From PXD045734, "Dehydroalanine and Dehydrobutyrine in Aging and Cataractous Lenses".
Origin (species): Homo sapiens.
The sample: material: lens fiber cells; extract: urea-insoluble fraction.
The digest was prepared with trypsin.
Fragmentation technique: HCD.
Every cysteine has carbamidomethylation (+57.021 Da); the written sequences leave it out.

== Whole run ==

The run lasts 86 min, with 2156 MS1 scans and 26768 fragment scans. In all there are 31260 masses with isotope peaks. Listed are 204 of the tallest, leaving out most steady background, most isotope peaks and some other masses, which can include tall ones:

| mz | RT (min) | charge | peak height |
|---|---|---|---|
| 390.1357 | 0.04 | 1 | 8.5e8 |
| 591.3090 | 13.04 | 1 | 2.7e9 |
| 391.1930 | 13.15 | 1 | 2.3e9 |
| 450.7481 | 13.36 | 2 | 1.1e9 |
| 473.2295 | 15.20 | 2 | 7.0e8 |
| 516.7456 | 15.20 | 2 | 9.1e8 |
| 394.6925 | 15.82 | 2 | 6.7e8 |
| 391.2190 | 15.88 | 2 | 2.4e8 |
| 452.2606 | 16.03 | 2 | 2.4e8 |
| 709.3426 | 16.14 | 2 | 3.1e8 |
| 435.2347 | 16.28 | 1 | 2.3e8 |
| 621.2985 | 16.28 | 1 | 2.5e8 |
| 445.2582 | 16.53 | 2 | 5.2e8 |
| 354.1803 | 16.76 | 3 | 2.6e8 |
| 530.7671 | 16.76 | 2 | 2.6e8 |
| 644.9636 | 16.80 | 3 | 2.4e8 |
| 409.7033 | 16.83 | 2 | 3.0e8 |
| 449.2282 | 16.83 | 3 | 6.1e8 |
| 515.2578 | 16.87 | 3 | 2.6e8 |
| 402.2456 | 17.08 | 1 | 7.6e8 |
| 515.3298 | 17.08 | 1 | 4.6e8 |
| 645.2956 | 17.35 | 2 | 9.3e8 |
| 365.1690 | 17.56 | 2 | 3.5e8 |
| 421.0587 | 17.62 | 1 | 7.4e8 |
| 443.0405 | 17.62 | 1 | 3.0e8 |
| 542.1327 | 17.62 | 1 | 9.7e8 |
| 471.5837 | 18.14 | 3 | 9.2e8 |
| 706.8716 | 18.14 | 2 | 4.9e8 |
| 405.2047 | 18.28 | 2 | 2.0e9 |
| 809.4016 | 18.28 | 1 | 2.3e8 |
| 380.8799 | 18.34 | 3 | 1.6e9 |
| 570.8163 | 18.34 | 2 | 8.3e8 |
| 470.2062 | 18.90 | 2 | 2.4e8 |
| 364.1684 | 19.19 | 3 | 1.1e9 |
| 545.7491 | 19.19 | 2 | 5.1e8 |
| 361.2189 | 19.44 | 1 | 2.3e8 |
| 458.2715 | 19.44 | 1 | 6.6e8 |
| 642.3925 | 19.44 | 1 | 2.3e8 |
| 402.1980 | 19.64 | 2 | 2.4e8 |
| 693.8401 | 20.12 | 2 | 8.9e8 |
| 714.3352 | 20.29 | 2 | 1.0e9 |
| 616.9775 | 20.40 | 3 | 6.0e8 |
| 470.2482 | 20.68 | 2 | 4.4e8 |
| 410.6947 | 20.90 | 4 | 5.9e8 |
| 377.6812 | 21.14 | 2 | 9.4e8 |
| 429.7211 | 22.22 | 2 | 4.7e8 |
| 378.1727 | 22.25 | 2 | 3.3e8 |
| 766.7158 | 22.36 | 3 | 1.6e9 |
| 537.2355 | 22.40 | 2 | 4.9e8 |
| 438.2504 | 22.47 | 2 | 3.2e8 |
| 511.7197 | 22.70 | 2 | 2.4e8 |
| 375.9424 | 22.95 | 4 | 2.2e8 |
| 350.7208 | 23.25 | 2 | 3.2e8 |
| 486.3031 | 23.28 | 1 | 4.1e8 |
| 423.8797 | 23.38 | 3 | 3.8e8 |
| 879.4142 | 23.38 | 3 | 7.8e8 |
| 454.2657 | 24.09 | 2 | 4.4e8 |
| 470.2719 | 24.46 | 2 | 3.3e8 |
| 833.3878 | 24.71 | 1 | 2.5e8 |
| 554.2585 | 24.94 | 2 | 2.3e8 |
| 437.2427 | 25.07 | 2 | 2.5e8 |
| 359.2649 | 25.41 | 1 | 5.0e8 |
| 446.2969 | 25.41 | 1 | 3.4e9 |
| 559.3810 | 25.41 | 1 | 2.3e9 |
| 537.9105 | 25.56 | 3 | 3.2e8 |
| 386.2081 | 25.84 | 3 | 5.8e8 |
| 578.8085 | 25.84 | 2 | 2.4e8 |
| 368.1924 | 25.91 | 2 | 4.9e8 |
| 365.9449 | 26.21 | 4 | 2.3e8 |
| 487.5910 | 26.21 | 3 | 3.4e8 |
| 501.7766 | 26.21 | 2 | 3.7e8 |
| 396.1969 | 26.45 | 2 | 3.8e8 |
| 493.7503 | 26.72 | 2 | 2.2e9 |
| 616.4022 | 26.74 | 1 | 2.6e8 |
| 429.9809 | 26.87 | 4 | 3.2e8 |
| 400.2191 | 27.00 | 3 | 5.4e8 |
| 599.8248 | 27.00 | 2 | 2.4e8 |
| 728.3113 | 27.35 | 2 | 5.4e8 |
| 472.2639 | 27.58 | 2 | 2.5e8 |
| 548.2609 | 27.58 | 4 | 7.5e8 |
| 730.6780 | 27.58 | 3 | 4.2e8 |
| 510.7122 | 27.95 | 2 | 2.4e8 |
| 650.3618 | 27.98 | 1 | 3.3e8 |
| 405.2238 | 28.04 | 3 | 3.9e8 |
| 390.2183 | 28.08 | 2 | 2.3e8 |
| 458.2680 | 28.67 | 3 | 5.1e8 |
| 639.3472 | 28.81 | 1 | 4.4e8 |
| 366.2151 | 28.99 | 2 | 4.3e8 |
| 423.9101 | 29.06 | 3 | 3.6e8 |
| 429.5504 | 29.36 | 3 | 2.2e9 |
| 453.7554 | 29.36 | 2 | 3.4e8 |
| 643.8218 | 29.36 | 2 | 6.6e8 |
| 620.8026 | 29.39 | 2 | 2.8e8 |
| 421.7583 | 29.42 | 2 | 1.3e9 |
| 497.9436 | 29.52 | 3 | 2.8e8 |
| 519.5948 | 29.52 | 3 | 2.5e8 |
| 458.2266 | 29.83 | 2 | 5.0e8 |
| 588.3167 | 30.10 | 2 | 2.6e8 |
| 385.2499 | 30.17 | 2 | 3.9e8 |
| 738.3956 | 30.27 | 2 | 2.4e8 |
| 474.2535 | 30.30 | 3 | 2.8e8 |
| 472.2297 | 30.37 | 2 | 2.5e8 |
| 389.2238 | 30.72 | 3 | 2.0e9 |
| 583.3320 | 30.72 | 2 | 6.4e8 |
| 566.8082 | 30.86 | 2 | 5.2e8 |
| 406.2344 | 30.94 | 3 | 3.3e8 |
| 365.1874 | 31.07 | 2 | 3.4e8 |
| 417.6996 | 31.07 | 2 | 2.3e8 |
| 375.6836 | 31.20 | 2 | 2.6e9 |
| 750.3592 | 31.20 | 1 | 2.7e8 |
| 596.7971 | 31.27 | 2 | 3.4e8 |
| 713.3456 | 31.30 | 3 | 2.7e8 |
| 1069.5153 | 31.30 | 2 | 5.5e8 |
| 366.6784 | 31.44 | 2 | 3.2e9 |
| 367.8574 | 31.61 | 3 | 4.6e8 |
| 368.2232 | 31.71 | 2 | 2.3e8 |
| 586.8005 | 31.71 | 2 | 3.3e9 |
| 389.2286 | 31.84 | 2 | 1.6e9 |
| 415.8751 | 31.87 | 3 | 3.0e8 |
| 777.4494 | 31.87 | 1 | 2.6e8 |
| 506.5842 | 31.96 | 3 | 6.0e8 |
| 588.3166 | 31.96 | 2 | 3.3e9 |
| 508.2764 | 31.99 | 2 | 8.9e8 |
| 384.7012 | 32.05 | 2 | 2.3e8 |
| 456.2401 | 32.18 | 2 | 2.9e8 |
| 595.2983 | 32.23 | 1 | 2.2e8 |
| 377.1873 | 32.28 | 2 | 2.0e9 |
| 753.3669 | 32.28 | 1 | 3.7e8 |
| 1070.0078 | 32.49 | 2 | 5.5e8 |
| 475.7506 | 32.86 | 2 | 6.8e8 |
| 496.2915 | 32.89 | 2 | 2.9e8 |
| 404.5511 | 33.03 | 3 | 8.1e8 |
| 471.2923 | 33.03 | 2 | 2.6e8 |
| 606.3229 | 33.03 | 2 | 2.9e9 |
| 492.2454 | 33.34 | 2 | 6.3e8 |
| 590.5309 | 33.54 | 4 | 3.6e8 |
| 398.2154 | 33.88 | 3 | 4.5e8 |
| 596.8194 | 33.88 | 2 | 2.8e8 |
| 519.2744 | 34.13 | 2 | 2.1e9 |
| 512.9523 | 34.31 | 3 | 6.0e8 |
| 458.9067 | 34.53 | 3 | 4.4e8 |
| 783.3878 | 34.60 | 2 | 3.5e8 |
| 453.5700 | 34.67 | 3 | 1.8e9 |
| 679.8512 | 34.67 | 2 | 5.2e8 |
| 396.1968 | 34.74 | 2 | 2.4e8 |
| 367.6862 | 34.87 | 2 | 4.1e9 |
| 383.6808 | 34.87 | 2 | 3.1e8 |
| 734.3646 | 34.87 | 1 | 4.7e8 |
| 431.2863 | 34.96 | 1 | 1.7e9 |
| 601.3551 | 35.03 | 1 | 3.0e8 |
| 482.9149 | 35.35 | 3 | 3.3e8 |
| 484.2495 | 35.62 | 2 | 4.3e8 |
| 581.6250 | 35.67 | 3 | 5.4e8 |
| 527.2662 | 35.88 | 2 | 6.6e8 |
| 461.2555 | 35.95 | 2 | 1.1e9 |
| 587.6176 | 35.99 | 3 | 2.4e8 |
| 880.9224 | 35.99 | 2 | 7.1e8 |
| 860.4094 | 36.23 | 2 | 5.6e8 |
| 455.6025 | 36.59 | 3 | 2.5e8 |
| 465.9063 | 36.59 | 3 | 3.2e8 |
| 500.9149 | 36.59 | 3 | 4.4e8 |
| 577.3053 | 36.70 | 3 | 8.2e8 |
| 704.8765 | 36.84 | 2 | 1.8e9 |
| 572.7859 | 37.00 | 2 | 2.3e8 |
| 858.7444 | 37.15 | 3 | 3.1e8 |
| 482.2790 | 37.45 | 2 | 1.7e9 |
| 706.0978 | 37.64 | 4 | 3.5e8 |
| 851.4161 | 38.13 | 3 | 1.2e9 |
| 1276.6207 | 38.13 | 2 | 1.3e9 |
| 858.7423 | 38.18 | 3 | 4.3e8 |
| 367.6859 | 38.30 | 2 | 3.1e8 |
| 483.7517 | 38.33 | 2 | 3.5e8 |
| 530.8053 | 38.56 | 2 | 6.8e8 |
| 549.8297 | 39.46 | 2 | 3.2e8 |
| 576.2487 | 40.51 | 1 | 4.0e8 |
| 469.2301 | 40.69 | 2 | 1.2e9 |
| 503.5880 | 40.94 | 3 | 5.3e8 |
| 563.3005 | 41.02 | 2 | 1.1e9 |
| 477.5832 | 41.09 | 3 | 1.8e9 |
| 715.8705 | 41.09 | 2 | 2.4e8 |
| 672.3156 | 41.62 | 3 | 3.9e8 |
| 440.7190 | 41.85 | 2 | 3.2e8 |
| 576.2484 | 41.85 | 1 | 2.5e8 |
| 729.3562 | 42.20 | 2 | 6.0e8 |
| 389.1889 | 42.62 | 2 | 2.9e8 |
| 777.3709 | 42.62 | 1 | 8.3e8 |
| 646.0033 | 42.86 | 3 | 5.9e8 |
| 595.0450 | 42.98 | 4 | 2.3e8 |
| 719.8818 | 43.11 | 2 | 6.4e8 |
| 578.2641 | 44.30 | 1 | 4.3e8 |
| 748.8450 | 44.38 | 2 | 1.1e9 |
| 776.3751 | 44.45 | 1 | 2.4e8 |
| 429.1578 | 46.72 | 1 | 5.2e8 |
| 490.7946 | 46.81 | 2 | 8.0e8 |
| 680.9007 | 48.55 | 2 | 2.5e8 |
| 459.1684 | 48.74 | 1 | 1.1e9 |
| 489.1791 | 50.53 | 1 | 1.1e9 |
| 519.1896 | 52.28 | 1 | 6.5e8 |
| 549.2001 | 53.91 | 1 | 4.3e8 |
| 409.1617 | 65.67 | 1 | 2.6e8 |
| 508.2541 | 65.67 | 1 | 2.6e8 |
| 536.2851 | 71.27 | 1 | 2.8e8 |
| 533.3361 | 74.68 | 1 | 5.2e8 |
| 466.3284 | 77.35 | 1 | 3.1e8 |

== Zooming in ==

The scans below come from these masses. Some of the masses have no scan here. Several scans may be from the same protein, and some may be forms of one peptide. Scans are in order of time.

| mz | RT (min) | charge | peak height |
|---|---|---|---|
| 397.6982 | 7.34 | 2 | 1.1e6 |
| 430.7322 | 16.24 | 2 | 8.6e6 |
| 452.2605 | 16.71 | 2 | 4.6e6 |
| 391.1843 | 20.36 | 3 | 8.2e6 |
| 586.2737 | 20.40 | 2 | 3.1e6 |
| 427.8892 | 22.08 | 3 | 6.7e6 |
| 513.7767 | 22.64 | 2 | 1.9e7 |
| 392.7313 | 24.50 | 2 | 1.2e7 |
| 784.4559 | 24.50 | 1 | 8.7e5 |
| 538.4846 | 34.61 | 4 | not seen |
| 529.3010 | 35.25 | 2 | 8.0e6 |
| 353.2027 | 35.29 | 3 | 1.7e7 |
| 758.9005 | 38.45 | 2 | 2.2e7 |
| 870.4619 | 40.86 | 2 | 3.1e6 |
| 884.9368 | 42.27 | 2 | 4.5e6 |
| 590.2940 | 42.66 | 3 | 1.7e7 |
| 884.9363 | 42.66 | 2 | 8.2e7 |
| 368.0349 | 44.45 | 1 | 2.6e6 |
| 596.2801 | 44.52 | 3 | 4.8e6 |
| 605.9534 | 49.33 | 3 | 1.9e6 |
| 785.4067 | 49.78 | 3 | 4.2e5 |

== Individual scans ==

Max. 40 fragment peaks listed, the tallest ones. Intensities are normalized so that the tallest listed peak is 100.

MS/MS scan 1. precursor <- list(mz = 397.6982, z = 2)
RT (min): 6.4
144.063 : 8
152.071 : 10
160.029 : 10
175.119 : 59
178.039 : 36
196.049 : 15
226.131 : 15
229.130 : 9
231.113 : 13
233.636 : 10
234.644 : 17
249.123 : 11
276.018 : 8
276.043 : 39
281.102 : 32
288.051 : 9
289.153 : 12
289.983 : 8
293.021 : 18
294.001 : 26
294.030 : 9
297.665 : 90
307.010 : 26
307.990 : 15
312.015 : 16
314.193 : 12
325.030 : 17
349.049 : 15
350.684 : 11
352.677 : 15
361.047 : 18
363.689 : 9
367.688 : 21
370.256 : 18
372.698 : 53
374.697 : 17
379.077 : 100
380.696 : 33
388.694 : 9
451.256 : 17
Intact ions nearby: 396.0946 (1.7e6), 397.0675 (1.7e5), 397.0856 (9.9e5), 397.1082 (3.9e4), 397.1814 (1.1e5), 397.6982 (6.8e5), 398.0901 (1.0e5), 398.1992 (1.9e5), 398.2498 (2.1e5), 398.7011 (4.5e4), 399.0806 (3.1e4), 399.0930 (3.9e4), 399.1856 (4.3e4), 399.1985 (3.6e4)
Ion assignments: no assignments
Peptide: none found

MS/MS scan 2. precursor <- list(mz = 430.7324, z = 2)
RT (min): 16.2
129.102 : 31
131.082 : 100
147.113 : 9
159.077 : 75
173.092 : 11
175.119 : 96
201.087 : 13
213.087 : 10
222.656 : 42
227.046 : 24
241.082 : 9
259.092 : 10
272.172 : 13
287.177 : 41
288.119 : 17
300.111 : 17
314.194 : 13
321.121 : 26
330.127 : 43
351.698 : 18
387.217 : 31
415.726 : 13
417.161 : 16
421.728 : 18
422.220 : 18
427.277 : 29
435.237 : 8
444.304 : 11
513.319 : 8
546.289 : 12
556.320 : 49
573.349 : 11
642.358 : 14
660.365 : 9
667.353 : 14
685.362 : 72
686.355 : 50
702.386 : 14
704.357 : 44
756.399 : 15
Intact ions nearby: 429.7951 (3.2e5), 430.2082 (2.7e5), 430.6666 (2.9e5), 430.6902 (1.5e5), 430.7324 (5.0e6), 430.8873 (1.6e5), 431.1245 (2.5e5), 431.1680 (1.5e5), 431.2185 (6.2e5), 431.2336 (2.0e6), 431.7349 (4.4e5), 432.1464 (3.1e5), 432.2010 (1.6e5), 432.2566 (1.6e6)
Ion assignments: y_1 +R (175.119), y_3 +LR (444.304), y_4 +E (573.349), y_4(2+) (287.177), y_5 +E (702.386), y_5(2+) (351.698), y_6(2+) +A (387.217), b_2 +SA (159.077), b_3 +E (288.119), b_4 +E (417.161), y_2-NH3 (314.194), y_3-NH3 (427.277), y_4-NH3 (556.320), y_5-NH3 (685.362), y_6-NH3 (756.399), a_2 (131.082), p-H2O(2+) (421.728), p-NH3(2+) (422.220), internal-AE-CO (173.092), internal-AE (201.087), internal-EE-H2O (241.082), internal-EE (259.092), internal-AEE (330.127)
Peptide: SAEELRR
Est. probability: 99%
From: Periaxin (PRX, Q9BXM0) (or a close relative)

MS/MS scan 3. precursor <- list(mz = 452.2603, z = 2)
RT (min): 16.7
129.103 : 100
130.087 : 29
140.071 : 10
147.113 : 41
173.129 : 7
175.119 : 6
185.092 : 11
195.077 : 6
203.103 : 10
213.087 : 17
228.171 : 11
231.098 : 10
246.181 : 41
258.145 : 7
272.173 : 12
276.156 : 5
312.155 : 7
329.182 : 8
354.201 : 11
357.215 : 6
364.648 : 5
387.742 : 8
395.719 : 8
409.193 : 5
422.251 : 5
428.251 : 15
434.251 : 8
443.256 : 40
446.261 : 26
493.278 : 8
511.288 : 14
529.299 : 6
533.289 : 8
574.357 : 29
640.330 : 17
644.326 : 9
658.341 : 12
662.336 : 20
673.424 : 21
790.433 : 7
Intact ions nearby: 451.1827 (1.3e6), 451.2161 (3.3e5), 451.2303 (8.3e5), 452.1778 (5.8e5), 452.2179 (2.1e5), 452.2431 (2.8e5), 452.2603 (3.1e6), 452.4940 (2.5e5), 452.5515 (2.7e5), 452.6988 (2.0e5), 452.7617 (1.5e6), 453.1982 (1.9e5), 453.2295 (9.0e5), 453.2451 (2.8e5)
Ion assignments: y_1 +K (147.113), y_2 +V (246.181), y_4 +AE (446.261), y_5 +K (574.357), y_6 +V (673.424), y_7(2+) +T (387.742), b_2 +ET (231.098), b_5 +VKA (529.299), b_6 +E (658.341), y_1-H2O (129.103), y_1-NH3 (130.087), y_2-H2O (228.171), y_3-H2O (357.215), y_4-H2O (428.251), b_2-H2O (213.087), b_3-H2O (312.155), b_5-H2O (511.288), b_6-H2O (640.330), a_2 (203.103), p-H2O(2+) (443.256), internal-KAE (329.182)
Peptide: ETVKAEVK
Est. probability: 99%
From: Protein 4.1 (EPB41, P11171)

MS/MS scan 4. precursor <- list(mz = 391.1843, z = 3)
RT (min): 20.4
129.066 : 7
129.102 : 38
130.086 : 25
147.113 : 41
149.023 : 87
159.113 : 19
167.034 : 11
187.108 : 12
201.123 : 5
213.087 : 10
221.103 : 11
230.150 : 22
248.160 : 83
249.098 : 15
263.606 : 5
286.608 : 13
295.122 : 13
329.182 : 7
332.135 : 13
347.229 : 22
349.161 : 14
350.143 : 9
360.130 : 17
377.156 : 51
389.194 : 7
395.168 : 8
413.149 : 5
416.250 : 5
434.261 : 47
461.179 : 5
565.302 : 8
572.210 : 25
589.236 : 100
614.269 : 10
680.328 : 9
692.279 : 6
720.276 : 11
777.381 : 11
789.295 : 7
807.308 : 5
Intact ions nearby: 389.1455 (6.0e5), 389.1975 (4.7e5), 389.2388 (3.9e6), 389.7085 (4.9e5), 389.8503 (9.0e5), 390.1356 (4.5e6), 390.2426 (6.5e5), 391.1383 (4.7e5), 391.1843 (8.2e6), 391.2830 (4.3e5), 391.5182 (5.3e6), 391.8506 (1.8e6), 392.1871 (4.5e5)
Ion assignments: y_1 +K (147.113), y_2 +T (248.160), y_3 +V (347.229), y_4 +S (434.261), y_5 +M (565.302), y_6 +D (680.328), y_7 +P (777.381), y_7(2+) (389.194), b_3 +EQH (395.168), y_1-H2O (129.102), y_1-NH3 (130.086), y_2-H2O (230.150), y_4-H2O (416.250), b_3-H2O (377.156), b_5-H2O (589.236), b_5-H2O(2+) (295.122), b_6-H2O (720.276), b_7-H2O (807.308), internal-SV-CO (159.113), internal-SV (187.108), internal-VT (201.123), internal-PD (213.087), internal-HPD (350.143)
Peptide: EQHPDMSVTK
Est. probability: 99%
From: Protein 4.1 (EPB41, P11171) (or a close relative)

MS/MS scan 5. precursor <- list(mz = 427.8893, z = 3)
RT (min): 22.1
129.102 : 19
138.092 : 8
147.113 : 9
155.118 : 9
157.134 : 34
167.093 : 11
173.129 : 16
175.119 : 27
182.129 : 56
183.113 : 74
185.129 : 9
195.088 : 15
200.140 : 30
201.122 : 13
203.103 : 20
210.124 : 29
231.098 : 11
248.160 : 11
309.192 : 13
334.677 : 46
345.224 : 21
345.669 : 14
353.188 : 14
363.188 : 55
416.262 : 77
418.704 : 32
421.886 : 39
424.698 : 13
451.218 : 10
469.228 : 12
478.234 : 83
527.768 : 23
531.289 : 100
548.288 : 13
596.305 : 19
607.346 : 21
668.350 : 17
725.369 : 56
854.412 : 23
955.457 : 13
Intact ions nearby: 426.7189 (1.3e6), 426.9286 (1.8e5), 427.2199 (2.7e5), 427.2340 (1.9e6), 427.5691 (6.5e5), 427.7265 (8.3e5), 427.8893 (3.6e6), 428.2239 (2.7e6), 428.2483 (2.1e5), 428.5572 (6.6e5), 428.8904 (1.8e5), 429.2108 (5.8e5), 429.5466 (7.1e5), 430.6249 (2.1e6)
Ion assignments: y_1 +R (175.119), y_3 +GL (345.224), y_4 +A (416.262), y_5 +D (531.289), y_6 +H (668.350), y_6(2+) (334.677), y_7 +G (725.369), y_7(2+) (363.188), y_8 +E (854.412), y_9 +T (955.457), y_9(2+) (478.234), y_10(2+) +V (527.768), y_8-H2O(2+) (418.704), b_2-H2O (210.124), b_3-H2O (309.192), b_6-H2O (596.305), b_8-H2O(2+) (424.698), a_2 (200.140), p-H2O(3+) (421.886), internal-GH-CO (167.093), internal-VT-CO (173.129), internal-VT-H2O (183.113), internal-GH (195.088), internal-VT (201.122), internal-TE-CO (203.103), internal-TE (231.098)
Peptide: QVVTEGHDAGLR
Est. probability: 99%
From: Periaxin (PRX, Q9BXM0)

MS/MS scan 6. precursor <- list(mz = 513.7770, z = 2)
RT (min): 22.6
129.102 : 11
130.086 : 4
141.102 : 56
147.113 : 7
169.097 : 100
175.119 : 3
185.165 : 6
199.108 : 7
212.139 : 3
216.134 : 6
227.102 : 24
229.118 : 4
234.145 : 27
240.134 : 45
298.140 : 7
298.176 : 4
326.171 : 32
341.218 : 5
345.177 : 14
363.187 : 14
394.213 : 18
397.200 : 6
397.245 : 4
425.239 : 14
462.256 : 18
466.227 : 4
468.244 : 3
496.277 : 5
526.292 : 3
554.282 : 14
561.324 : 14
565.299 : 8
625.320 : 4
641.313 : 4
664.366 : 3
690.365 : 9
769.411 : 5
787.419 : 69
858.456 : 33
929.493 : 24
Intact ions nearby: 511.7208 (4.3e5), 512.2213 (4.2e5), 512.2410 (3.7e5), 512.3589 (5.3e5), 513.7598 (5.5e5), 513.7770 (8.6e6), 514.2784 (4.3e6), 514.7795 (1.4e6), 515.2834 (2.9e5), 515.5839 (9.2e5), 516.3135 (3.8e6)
Ion assignments: y_1 +K (147.113), y_2 +S (234.145), y_3 +E (363.187), y_4 +V (462.256), y_5 +V (561.324), y_6 +E (690.365), y_7 +P (787.419), y_7(2+) (394.213), y_8 +A (858.456), y_9 +A (929.493), b_2 +PA (169.097), b_3 +A (240.134), b_5 +PE (466.227), b_6 +V (565.299), b_7 +V (664.366), y_1-H2O (129.102), y_1-NH3 (130.086), y_2-H2O (216.134), y_3-H2O (345.177), y_7-H2O (769.411), a_2 (141.102), a_3 (212.139), internal-PE-CO (199.108), internal-PE (227.102), internal-EV (229.118), internal-APE (298.140), internal-PEV (326.171), internal-PEVV (425.239), internal-PEVVE (554.282), internal-PEVVES (641.313)
Peptide: PAAPEVVESK
Est. probability: 99%
From: Periaxin (PRX, Q9BXM0)

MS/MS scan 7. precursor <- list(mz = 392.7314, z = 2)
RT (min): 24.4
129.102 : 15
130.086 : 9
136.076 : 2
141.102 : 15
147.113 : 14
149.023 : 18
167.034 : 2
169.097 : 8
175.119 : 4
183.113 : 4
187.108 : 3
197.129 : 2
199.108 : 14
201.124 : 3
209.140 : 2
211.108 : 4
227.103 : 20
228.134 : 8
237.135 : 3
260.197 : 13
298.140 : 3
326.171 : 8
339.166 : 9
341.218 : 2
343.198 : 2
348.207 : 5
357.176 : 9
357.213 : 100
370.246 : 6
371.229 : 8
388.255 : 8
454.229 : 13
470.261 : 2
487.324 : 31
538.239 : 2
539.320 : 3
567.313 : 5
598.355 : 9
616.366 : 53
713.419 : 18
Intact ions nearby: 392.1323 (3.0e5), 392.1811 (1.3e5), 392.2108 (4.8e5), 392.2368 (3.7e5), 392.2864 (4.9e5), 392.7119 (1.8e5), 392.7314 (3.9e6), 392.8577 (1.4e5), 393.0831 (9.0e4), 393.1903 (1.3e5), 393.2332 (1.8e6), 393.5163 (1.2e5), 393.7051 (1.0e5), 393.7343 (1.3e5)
Ion assignments: y_1 +K (147.113), y_2 +L (260.197), y_3 +Q (388.255), y_4 +V (487.324), y_5 +E (616.366), y_6 +P (713.419), y_6(2+) (357.213), b_2 +AP (169.097), b_3 +E (298.140), y_1-H2O (129.102), y_1-NH3 (130.086), y_3-H2O (370.246), y_3-NH3 (371.229), y_5-H2O (598.355), y_6-H2O(2+) (348.207), a_2 (141.102), internal-PE-CO (199.108), internal-PE (227.103), internal-VQ (228.134), internal-PEV (326.171), internal-EVQ-H2O (339.166), internal-VQL (341.218), internal-EVQ (357.176), internal-PEVQ (454.229), internal-EVQL (470.261), internal-PEVQL (567.313)
Peptide: APEVQLK
Est. probability: 99%
From: Periaxin (PRX, Q9BXM0)

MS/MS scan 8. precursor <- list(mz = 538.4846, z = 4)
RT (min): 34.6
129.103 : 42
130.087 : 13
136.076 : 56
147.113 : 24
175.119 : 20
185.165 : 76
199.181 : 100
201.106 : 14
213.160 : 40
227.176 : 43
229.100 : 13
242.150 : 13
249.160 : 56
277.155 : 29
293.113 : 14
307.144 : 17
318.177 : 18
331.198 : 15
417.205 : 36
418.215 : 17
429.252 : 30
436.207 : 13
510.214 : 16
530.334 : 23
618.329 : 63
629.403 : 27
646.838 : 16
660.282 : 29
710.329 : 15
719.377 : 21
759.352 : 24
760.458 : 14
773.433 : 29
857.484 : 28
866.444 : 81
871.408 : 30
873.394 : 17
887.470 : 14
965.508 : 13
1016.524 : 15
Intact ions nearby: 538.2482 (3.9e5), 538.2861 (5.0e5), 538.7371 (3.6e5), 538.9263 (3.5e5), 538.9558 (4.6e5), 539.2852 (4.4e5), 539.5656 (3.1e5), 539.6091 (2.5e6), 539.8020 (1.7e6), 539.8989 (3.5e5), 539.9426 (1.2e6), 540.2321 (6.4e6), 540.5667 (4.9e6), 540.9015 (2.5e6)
Ion assignments: y_1 +R (175.119), y_5 (710.329), y_6 +Y (873.394), b_5 (510.214), Imm-Y (136.076)
Peptide: M[Oxidation]HS[Dehydrated]VGICGSDVHYWEYGR
Est. probability: 20%
Not ruled out: M[Oxidation]HSVGICGSD[Dehydrated]VHYWEYGR [10%]
The peaks do not settle the modification site.
From: Sorbitol dehydrogenase (SORD, Q00796), if the peptide is right

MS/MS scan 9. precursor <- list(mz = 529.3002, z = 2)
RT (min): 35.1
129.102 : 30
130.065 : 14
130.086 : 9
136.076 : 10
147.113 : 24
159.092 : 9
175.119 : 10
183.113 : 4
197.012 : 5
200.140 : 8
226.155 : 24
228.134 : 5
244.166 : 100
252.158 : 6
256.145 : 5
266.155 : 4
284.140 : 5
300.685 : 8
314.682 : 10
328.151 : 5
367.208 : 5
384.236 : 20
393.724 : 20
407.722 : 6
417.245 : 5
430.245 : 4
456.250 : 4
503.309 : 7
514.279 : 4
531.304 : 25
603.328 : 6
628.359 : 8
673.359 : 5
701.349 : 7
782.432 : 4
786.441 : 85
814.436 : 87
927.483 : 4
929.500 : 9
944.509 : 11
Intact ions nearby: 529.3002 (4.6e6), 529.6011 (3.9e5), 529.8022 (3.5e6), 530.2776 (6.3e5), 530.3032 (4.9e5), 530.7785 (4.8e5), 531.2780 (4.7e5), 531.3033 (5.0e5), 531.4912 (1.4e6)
Ion assignments: y_1 +K (147.113), y_2 +P (244.166), y_3 +W (430.245), y_7 (944.509), b_2 +IN (228.134), b_3 +R (384.236), b_4 +F (531.304), b_4(2+) (266.155), b_5 +P (628.359), b_5(2+) (314.682), b_6 +W (814.436), b_6(2+) (407.722), b_7(2+) +P (456.250), y_1-H2O (129.102), y_1-NH3 (130.086), y_2-H2O (226.155), y_7-NH3 (927.483), b_3-NH3 (367.208), b_4-NH3 (514.279), a_2 (200.140), a_4 (503.309), a_6 (786.441), internal-PW-CO (256.145), internal-PW (284.140), Imm-W (159.092)
Peptide: INRFPWPK
Est. probability: 99%
From: Protein 4.1 (EPB41, P11171)

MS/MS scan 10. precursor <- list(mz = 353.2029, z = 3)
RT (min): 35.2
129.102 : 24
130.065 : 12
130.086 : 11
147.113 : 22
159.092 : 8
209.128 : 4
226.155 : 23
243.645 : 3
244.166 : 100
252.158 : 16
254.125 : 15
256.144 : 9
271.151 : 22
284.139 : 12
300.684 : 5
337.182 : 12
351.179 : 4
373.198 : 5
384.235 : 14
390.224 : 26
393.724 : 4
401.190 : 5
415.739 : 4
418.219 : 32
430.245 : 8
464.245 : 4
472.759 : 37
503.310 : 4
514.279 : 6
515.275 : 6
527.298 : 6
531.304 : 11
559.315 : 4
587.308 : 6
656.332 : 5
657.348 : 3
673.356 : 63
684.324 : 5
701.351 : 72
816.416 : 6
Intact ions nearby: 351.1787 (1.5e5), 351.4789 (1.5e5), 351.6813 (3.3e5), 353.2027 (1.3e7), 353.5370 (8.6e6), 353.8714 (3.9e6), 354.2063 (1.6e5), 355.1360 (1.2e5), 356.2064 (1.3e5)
Same neutral mass as scan 9, in a different charge state and at about the same time. The peaks in common include that scan's b_3, b_4, y_1, y_2 and y_3.
Ion assignments: y_1 +K (147.113), y_2 +P (244.166), y_3 +W (430.245), y_4 +P (527.298), y_6(2+) +RF (415.739), y_7(2+) +N (472.759), b_3 +INR (384.235), b_4 +F (531.304), y_1-H2O (129.102), y_1-NH3 (130.086), y_2-H2O (226.155), y_7-NH3(2+) (464.245), b_4-NH3 (514.279), a_4 (503.310), internal-NRF (418.219), internal-NRFP (515.275), internal-RFPW (587.308), Imm-W (159.092)
Peptide: INRFPWPK
Est. probability: 99%
From: Protein 4.1 (EPB41, P11171)

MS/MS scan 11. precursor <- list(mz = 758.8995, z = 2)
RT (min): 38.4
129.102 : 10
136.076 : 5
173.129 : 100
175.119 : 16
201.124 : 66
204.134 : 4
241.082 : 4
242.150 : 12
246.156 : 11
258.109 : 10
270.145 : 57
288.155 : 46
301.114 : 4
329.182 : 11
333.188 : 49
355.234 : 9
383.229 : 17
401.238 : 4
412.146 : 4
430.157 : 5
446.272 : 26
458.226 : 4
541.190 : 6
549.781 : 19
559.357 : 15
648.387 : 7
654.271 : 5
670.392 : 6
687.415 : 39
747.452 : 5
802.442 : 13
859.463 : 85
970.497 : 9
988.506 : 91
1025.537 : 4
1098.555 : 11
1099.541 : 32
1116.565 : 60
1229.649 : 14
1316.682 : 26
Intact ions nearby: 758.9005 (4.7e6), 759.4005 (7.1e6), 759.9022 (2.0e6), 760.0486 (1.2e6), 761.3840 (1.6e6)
Ion assignments: y_1 +R (175.119), y_2 +A (246.156), y_3 +S (333.188), y_4 +L (446.272), y_5 +L (559.357), y_6 +Q (687.415), y_7 +D (802.442), y_8 +G (859.463), y_9 +E (988.506), y_10 +Q (1116.565), y_11 +L (1229.649), y_12 +S (1316.682), b_2 +SL (201.124), b_3 +S (288.155), b_4 +L (401.238), y_6-NH3 (670.392), y_9-H2O (970.497), y_10-H2O (1098.555), y_10-NH3 (1099.541), y_10-H2O(2+) (549.781), b_3-H2O (270.145), b_4-H2O (383.229), a_2 (173.129), internal-LQ (242.150), internal-QE (258.109), internal-GDQ (301.114), internal-SLQ (329.182), internal-QLL (355.234), internal-QEGD (430.157), internal-SLQE (458.226)
Peptide: SLSLQEGDQLLSAR
Est. probability: 99%
From: Periaxin (PRX, Q9BXM0)

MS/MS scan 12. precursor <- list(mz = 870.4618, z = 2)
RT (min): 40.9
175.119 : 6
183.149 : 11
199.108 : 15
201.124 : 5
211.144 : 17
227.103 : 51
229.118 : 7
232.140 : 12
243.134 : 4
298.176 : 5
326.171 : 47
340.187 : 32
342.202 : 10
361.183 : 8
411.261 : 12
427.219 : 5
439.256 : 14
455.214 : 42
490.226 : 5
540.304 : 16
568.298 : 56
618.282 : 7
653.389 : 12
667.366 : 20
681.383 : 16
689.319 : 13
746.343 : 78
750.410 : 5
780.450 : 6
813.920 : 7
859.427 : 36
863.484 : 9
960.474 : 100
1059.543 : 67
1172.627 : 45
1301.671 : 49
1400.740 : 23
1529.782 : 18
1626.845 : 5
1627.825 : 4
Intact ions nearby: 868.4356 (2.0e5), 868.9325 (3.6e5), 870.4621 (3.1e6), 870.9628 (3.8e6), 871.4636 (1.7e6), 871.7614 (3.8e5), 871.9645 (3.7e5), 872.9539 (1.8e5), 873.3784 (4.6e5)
Ion assignments: y_1 +R (175.119), y_2 +G (232.140), y_3 +E (361.183), y_4 +E (490.226), y_5 +Q (618.282), y_6 +A (689.319), y_7 +G (746.343), y_8 +L (859.427), y_9 +T (960.474), y_10 +V (1059.543), y_11 +L (1172.627), y_12 +E (1301.671), y_13 +V (1400.740), y_14 +E (1529.782), y_15 +P (1626.845), y_15(2+) (813.920), b_2 +IP (211.144), b_3 +E (340.187), b_4 +V (439.256), b_5 +E (568.298), b_6 +L (681.383), b_7 +V (780.450), b_8-H2O (863.484), a_2 (183.149), a_4 (411.261), a_5 (540.304), a_6 (653.389), internal-PE-CO (199.108), internal-VT (201.124), internal-PE (227.103), internal-EV (229.118), internal-EL (243.134), internal-PEV (326.171), internal-VEL (342.202), internal-PEVE (455.214), internal-PEVELV (667.366)
Peptide: IPEVELVTLGAQEEGR
Est. probability: 99%
From: Periaxin (PRX, Q9BXM0)

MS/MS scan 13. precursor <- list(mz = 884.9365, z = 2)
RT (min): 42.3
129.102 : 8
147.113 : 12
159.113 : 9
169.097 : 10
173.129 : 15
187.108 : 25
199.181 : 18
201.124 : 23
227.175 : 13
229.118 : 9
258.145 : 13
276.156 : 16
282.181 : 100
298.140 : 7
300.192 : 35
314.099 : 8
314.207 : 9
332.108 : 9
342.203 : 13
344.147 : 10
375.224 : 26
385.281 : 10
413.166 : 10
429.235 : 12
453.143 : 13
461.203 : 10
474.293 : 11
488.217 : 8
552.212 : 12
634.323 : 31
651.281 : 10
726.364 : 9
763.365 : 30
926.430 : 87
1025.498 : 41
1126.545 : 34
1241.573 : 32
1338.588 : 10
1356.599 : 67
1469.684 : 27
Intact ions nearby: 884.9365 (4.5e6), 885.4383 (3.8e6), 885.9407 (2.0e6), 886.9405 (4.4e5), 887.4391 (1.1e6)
Ion assignments: y_1 +K (147.113), y_2 +E (276.156), y_3 +V (375.224), y_4 +V (474.293), y_5 +C (634.323), y_6 +E (763.365), y_7 +Y (926.430), y_8 +V (1025.498), y_9 +T (1126.545), y_10 +D (1241.573), y_11 +D (1356.599), y_12 +L (1469.684), b_2 +VS (187.108), b_3 +L (300.192), y_1-H2O (129.102), y_2-H2O (258.145), y_11-H2O (1338.588), b_2-H2O (169.097), b_3-H2O (282.181), b_7-H2O (726.364), a_2 (159.113), internal-SL-CO (173.129), internal-LL-CO (199.181), internal-SL (201.124), internal-LL (227.175), internal-LD (229.118), internal-DDT-H2O (314.099), internal-SLL (314.207), internal-DDT (332.108), internal-LLD (342.203), internal-LDD (344.147), internal-SLLD (429.235), internal-YEC (453.143), internal-ECVV (488.217), internal-VYEC (552.212)
Peptide: VSLLDDTVYECVVEK
Est. probability: 99%
From: Protein 4.1 (EPB41, P11171)

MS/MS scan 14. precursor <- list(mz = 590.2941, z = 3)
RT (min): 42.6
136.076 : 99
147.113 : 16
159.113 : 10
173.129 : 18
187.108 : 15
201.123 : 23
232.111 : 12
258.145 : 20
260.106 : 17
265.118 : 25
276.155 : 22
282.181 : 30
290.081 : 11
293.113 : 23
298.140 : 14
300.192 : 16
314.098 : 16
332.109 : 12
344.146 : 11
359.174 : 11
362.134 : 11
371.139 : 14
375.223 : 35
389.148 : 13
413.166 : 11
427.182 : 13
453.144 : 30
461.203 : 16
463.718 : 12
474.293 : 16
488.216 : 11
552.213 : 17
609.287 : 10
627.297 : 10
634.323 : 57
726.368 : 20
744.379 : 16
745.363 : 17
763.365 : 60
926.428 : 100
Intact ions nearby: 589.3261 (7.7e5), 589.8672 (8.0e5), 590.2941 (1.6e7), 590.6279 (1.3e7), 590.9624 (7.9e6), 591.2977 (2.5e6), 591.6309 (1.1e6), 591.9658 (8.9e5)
The same neutral mass as scan 13, at another charge and at about the same time. Recurring here: that scan's b_3, y_1, y_2, y_3, y_4, y_5, y_6 and y_7.
Ion assignments: y_1 +K (147.113), y_2 +E (276.155), y_3 +V (375.223), y_4 +V (474.293), y_5 +C (634.323), y_6 +E (763.365), y_7 +Y (926.428), y_7(2+) (463.718), b_2 +VS (187.108), b_3 +L (300.192), b_7 (744.379), y_2-H2O (258.145), b_3-H2O (282.181), b_7-H2O (726.368), a_2 (159.113), internal-SL-CO (173.129), internal-SL (201.123), internal-CV-CO (232.111), internal-CV (260.106), internal-YE-CO (265.118), internal-EC (290.081), internal-YE (293.113), internal-DDT-H2O (314.098), internal-DDT (332.109), internal-LDD (344.146), internal-CVV (359.174), internal-ECV-H2O (371.139), internal-ECV (389.148), internal-YEC (453.144), internal-ECVV (488.216), internal-VYEC (552.213), Imm-Y (136.076)
Peptide: VSLLDDTVYECVVEK
Est. probability: 99%
From: Protein 4.1 (EPB41, P11171)

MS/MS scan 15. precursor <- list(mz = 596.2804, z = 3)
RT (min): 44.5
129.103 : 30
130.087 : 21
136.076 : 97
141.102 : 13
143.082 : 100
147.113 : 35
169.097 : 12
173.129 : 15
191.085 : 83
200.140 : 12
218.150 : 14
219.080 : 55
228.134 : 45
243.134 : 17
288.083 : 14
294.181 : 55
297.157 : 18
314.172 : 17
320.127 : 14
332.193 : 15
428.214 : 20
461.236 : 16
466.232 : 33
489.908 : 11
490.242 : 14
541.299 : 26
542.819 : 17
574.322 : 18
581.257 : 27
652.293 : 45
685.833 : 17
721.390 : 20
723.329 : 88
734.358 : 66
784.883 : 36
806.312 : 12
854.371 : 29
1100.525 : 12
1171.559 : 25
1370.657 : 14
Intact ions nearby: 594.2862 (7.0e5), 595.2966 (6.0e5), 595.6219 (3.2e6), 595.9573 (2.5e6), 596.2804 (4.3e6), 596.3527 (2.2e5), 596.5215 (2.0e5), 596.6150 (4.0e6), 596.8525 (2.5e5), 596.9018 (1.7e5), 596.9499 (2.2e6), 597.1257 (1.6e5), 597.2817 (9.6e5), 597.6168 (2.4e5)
Ion assignments: y_1 +K (147.113), y_2 +A (218.150), y_3 +N (332.193), y_4 +E (461.236), y_5 +L (574.322), y_6 +F (721.390), y_9 +DLE[Cation:Na] (1100.525), y_10 +A (1171.559), y_12 +AQ (1370.657), y_12(2+) (685.833), y_13(2+) +P (734.358), y_13(3+) (489.908), y_14(2+) +T (784.883), b_2 +SM (219.080), b_3 +T (320.127), y_1-H2O (129.103), y_1-NH3 (130.087), y_2-H2O (200.140), a_2 (191.085), internal-PAQ (297.157), internal-QADL (428.214), y_13(3+)+i (490.242)
Peptide: SMTPAQADLEFLENAK with a sodium ion in place of a proton (+21.982 Da); the site is not settled
Est. probability: 90%
From: Protein 4.1 (EPB41, P11171)

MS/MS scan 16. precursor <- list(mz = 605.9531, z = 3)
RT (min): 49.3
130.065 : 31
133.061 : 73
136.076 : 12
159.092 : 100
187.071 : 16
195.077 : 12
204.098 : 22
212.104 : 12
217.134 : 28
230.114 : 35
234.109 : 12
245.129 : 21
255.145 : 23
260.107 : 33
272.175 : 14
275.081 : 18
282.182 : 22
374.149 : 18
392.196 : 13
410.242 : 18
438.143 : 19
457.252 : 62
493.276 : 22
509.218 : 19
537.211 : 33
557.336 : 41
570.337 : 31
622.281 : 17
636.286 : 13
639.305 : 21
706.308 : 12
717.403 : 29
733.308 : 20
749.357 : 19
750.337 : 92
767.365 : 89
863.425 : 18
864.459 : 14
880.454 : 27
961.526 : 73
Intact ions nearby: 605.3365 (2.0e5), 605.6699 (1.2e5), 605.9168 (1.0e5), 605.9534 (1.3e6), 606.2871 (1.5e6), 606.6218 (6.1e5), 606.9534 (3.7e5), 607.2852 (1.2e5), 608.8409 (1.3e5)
Ion assignments: no assignments
Peptide: no confident match

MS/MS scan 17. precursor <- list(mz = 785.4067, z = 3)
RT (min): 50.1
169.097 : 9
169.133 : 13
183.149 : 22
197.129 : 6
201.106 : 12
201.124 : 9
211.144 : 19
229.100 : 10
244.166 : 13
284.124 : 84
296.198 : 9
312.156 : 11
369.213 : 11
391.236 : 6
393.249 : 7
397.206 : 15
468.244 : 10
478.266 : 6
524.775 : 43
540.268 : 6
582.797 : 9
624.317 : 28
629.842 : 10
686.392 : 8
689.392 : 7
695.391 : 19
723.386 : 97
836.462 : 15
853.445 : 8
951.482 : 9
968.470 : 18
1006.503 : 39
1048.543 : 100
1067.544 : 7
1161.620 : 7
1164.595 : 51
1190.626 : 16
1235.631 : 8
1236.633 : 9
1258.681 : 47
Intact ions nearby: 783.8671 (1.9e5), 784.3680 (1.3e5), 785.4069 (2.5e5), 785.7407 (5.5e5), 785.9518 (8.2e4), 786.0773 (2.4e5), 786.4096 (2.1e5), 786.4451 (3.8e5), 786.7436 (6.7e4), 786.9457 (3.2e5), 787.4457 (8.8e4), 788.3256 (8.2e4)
Ion assignments: no assignments
Peptide: none found

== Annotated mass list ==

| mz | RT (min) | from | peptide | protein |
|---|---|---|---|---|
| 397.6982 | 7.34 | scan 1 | unlabelled | - |
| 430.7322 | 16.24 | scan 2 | SAEELRR | PRX (or a close relative) |
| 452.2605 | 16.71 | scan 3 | ETVKAEVK | EPB41 |
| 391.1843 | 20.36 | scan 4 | EQHPDMSVTK | EPB41 (or a close relative) |
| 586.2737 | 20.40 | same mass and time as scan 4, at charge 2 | EQHPDMSVTK | EPB41 (or a close relative) |
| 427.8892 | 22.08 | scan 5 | QVVTEGHDAGLR | PRX |
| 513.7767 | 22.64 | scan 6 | PAAPEVVESK | PRX |
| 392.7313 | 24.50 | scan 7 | APEVQLK | PRX |
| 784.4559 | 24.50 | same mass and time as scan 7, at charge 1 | APEVQLK | PRX |
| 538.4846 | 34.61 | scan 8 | M[Oxidation]HS[Dehydrated]VGICGSDVHYWEYGR (only a guess) | SORD, if the peptide is right |
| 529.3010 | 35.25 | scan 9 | INRFPWPK | EPB41 |
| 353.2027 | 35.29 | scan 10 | INRFPWPK | EPB41 |
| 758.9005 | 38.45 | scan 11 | SLSLQEGDQLLSAR | PRX |
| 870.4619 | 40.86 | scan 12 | IPEVELVTLGAQEEGR | PRX |
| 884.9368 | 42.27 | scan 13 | VSLLDDTVYECVVEK | EPB41 |
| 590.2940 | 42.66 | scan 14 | VSLLDDTVYECVVEK | EPB41 |
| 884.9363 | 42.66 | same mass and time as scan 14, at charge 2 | VSLLDDTVYECVVEK | EPB41 |
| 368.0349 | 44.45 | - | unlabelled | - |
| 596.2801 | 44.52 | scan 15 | SMTPAQADLEFLENAK, carrying a sodium ion in place of a proton (+21.982 Da) at an undetermined site | EPB41 |
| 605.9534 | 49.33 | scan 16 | unlabelled | - |
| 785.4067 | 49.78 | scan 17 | unlabelled | - |

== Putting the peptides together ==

- Scans 2, 5, 6, 7, 11 and 12: 6 peptides of Periaxin (PRX, Q9BXM0). These scans cover residues 7-13, 56-69, 405-414, 779-785, 1096-1111 and 1133-1144 of its 1461 residues. 1 of the peptides could also come from a close relative.
- Scans 3, 4, 9, 10, 13, 14 and 15: 5 peptides of Protein 4.1 (EPB41, P11171). These scans cover residues 214-228, 376-391, 429-436, 590-597 and 843-852 of its 864 residues. 1 of the peptides could also come from a close relative.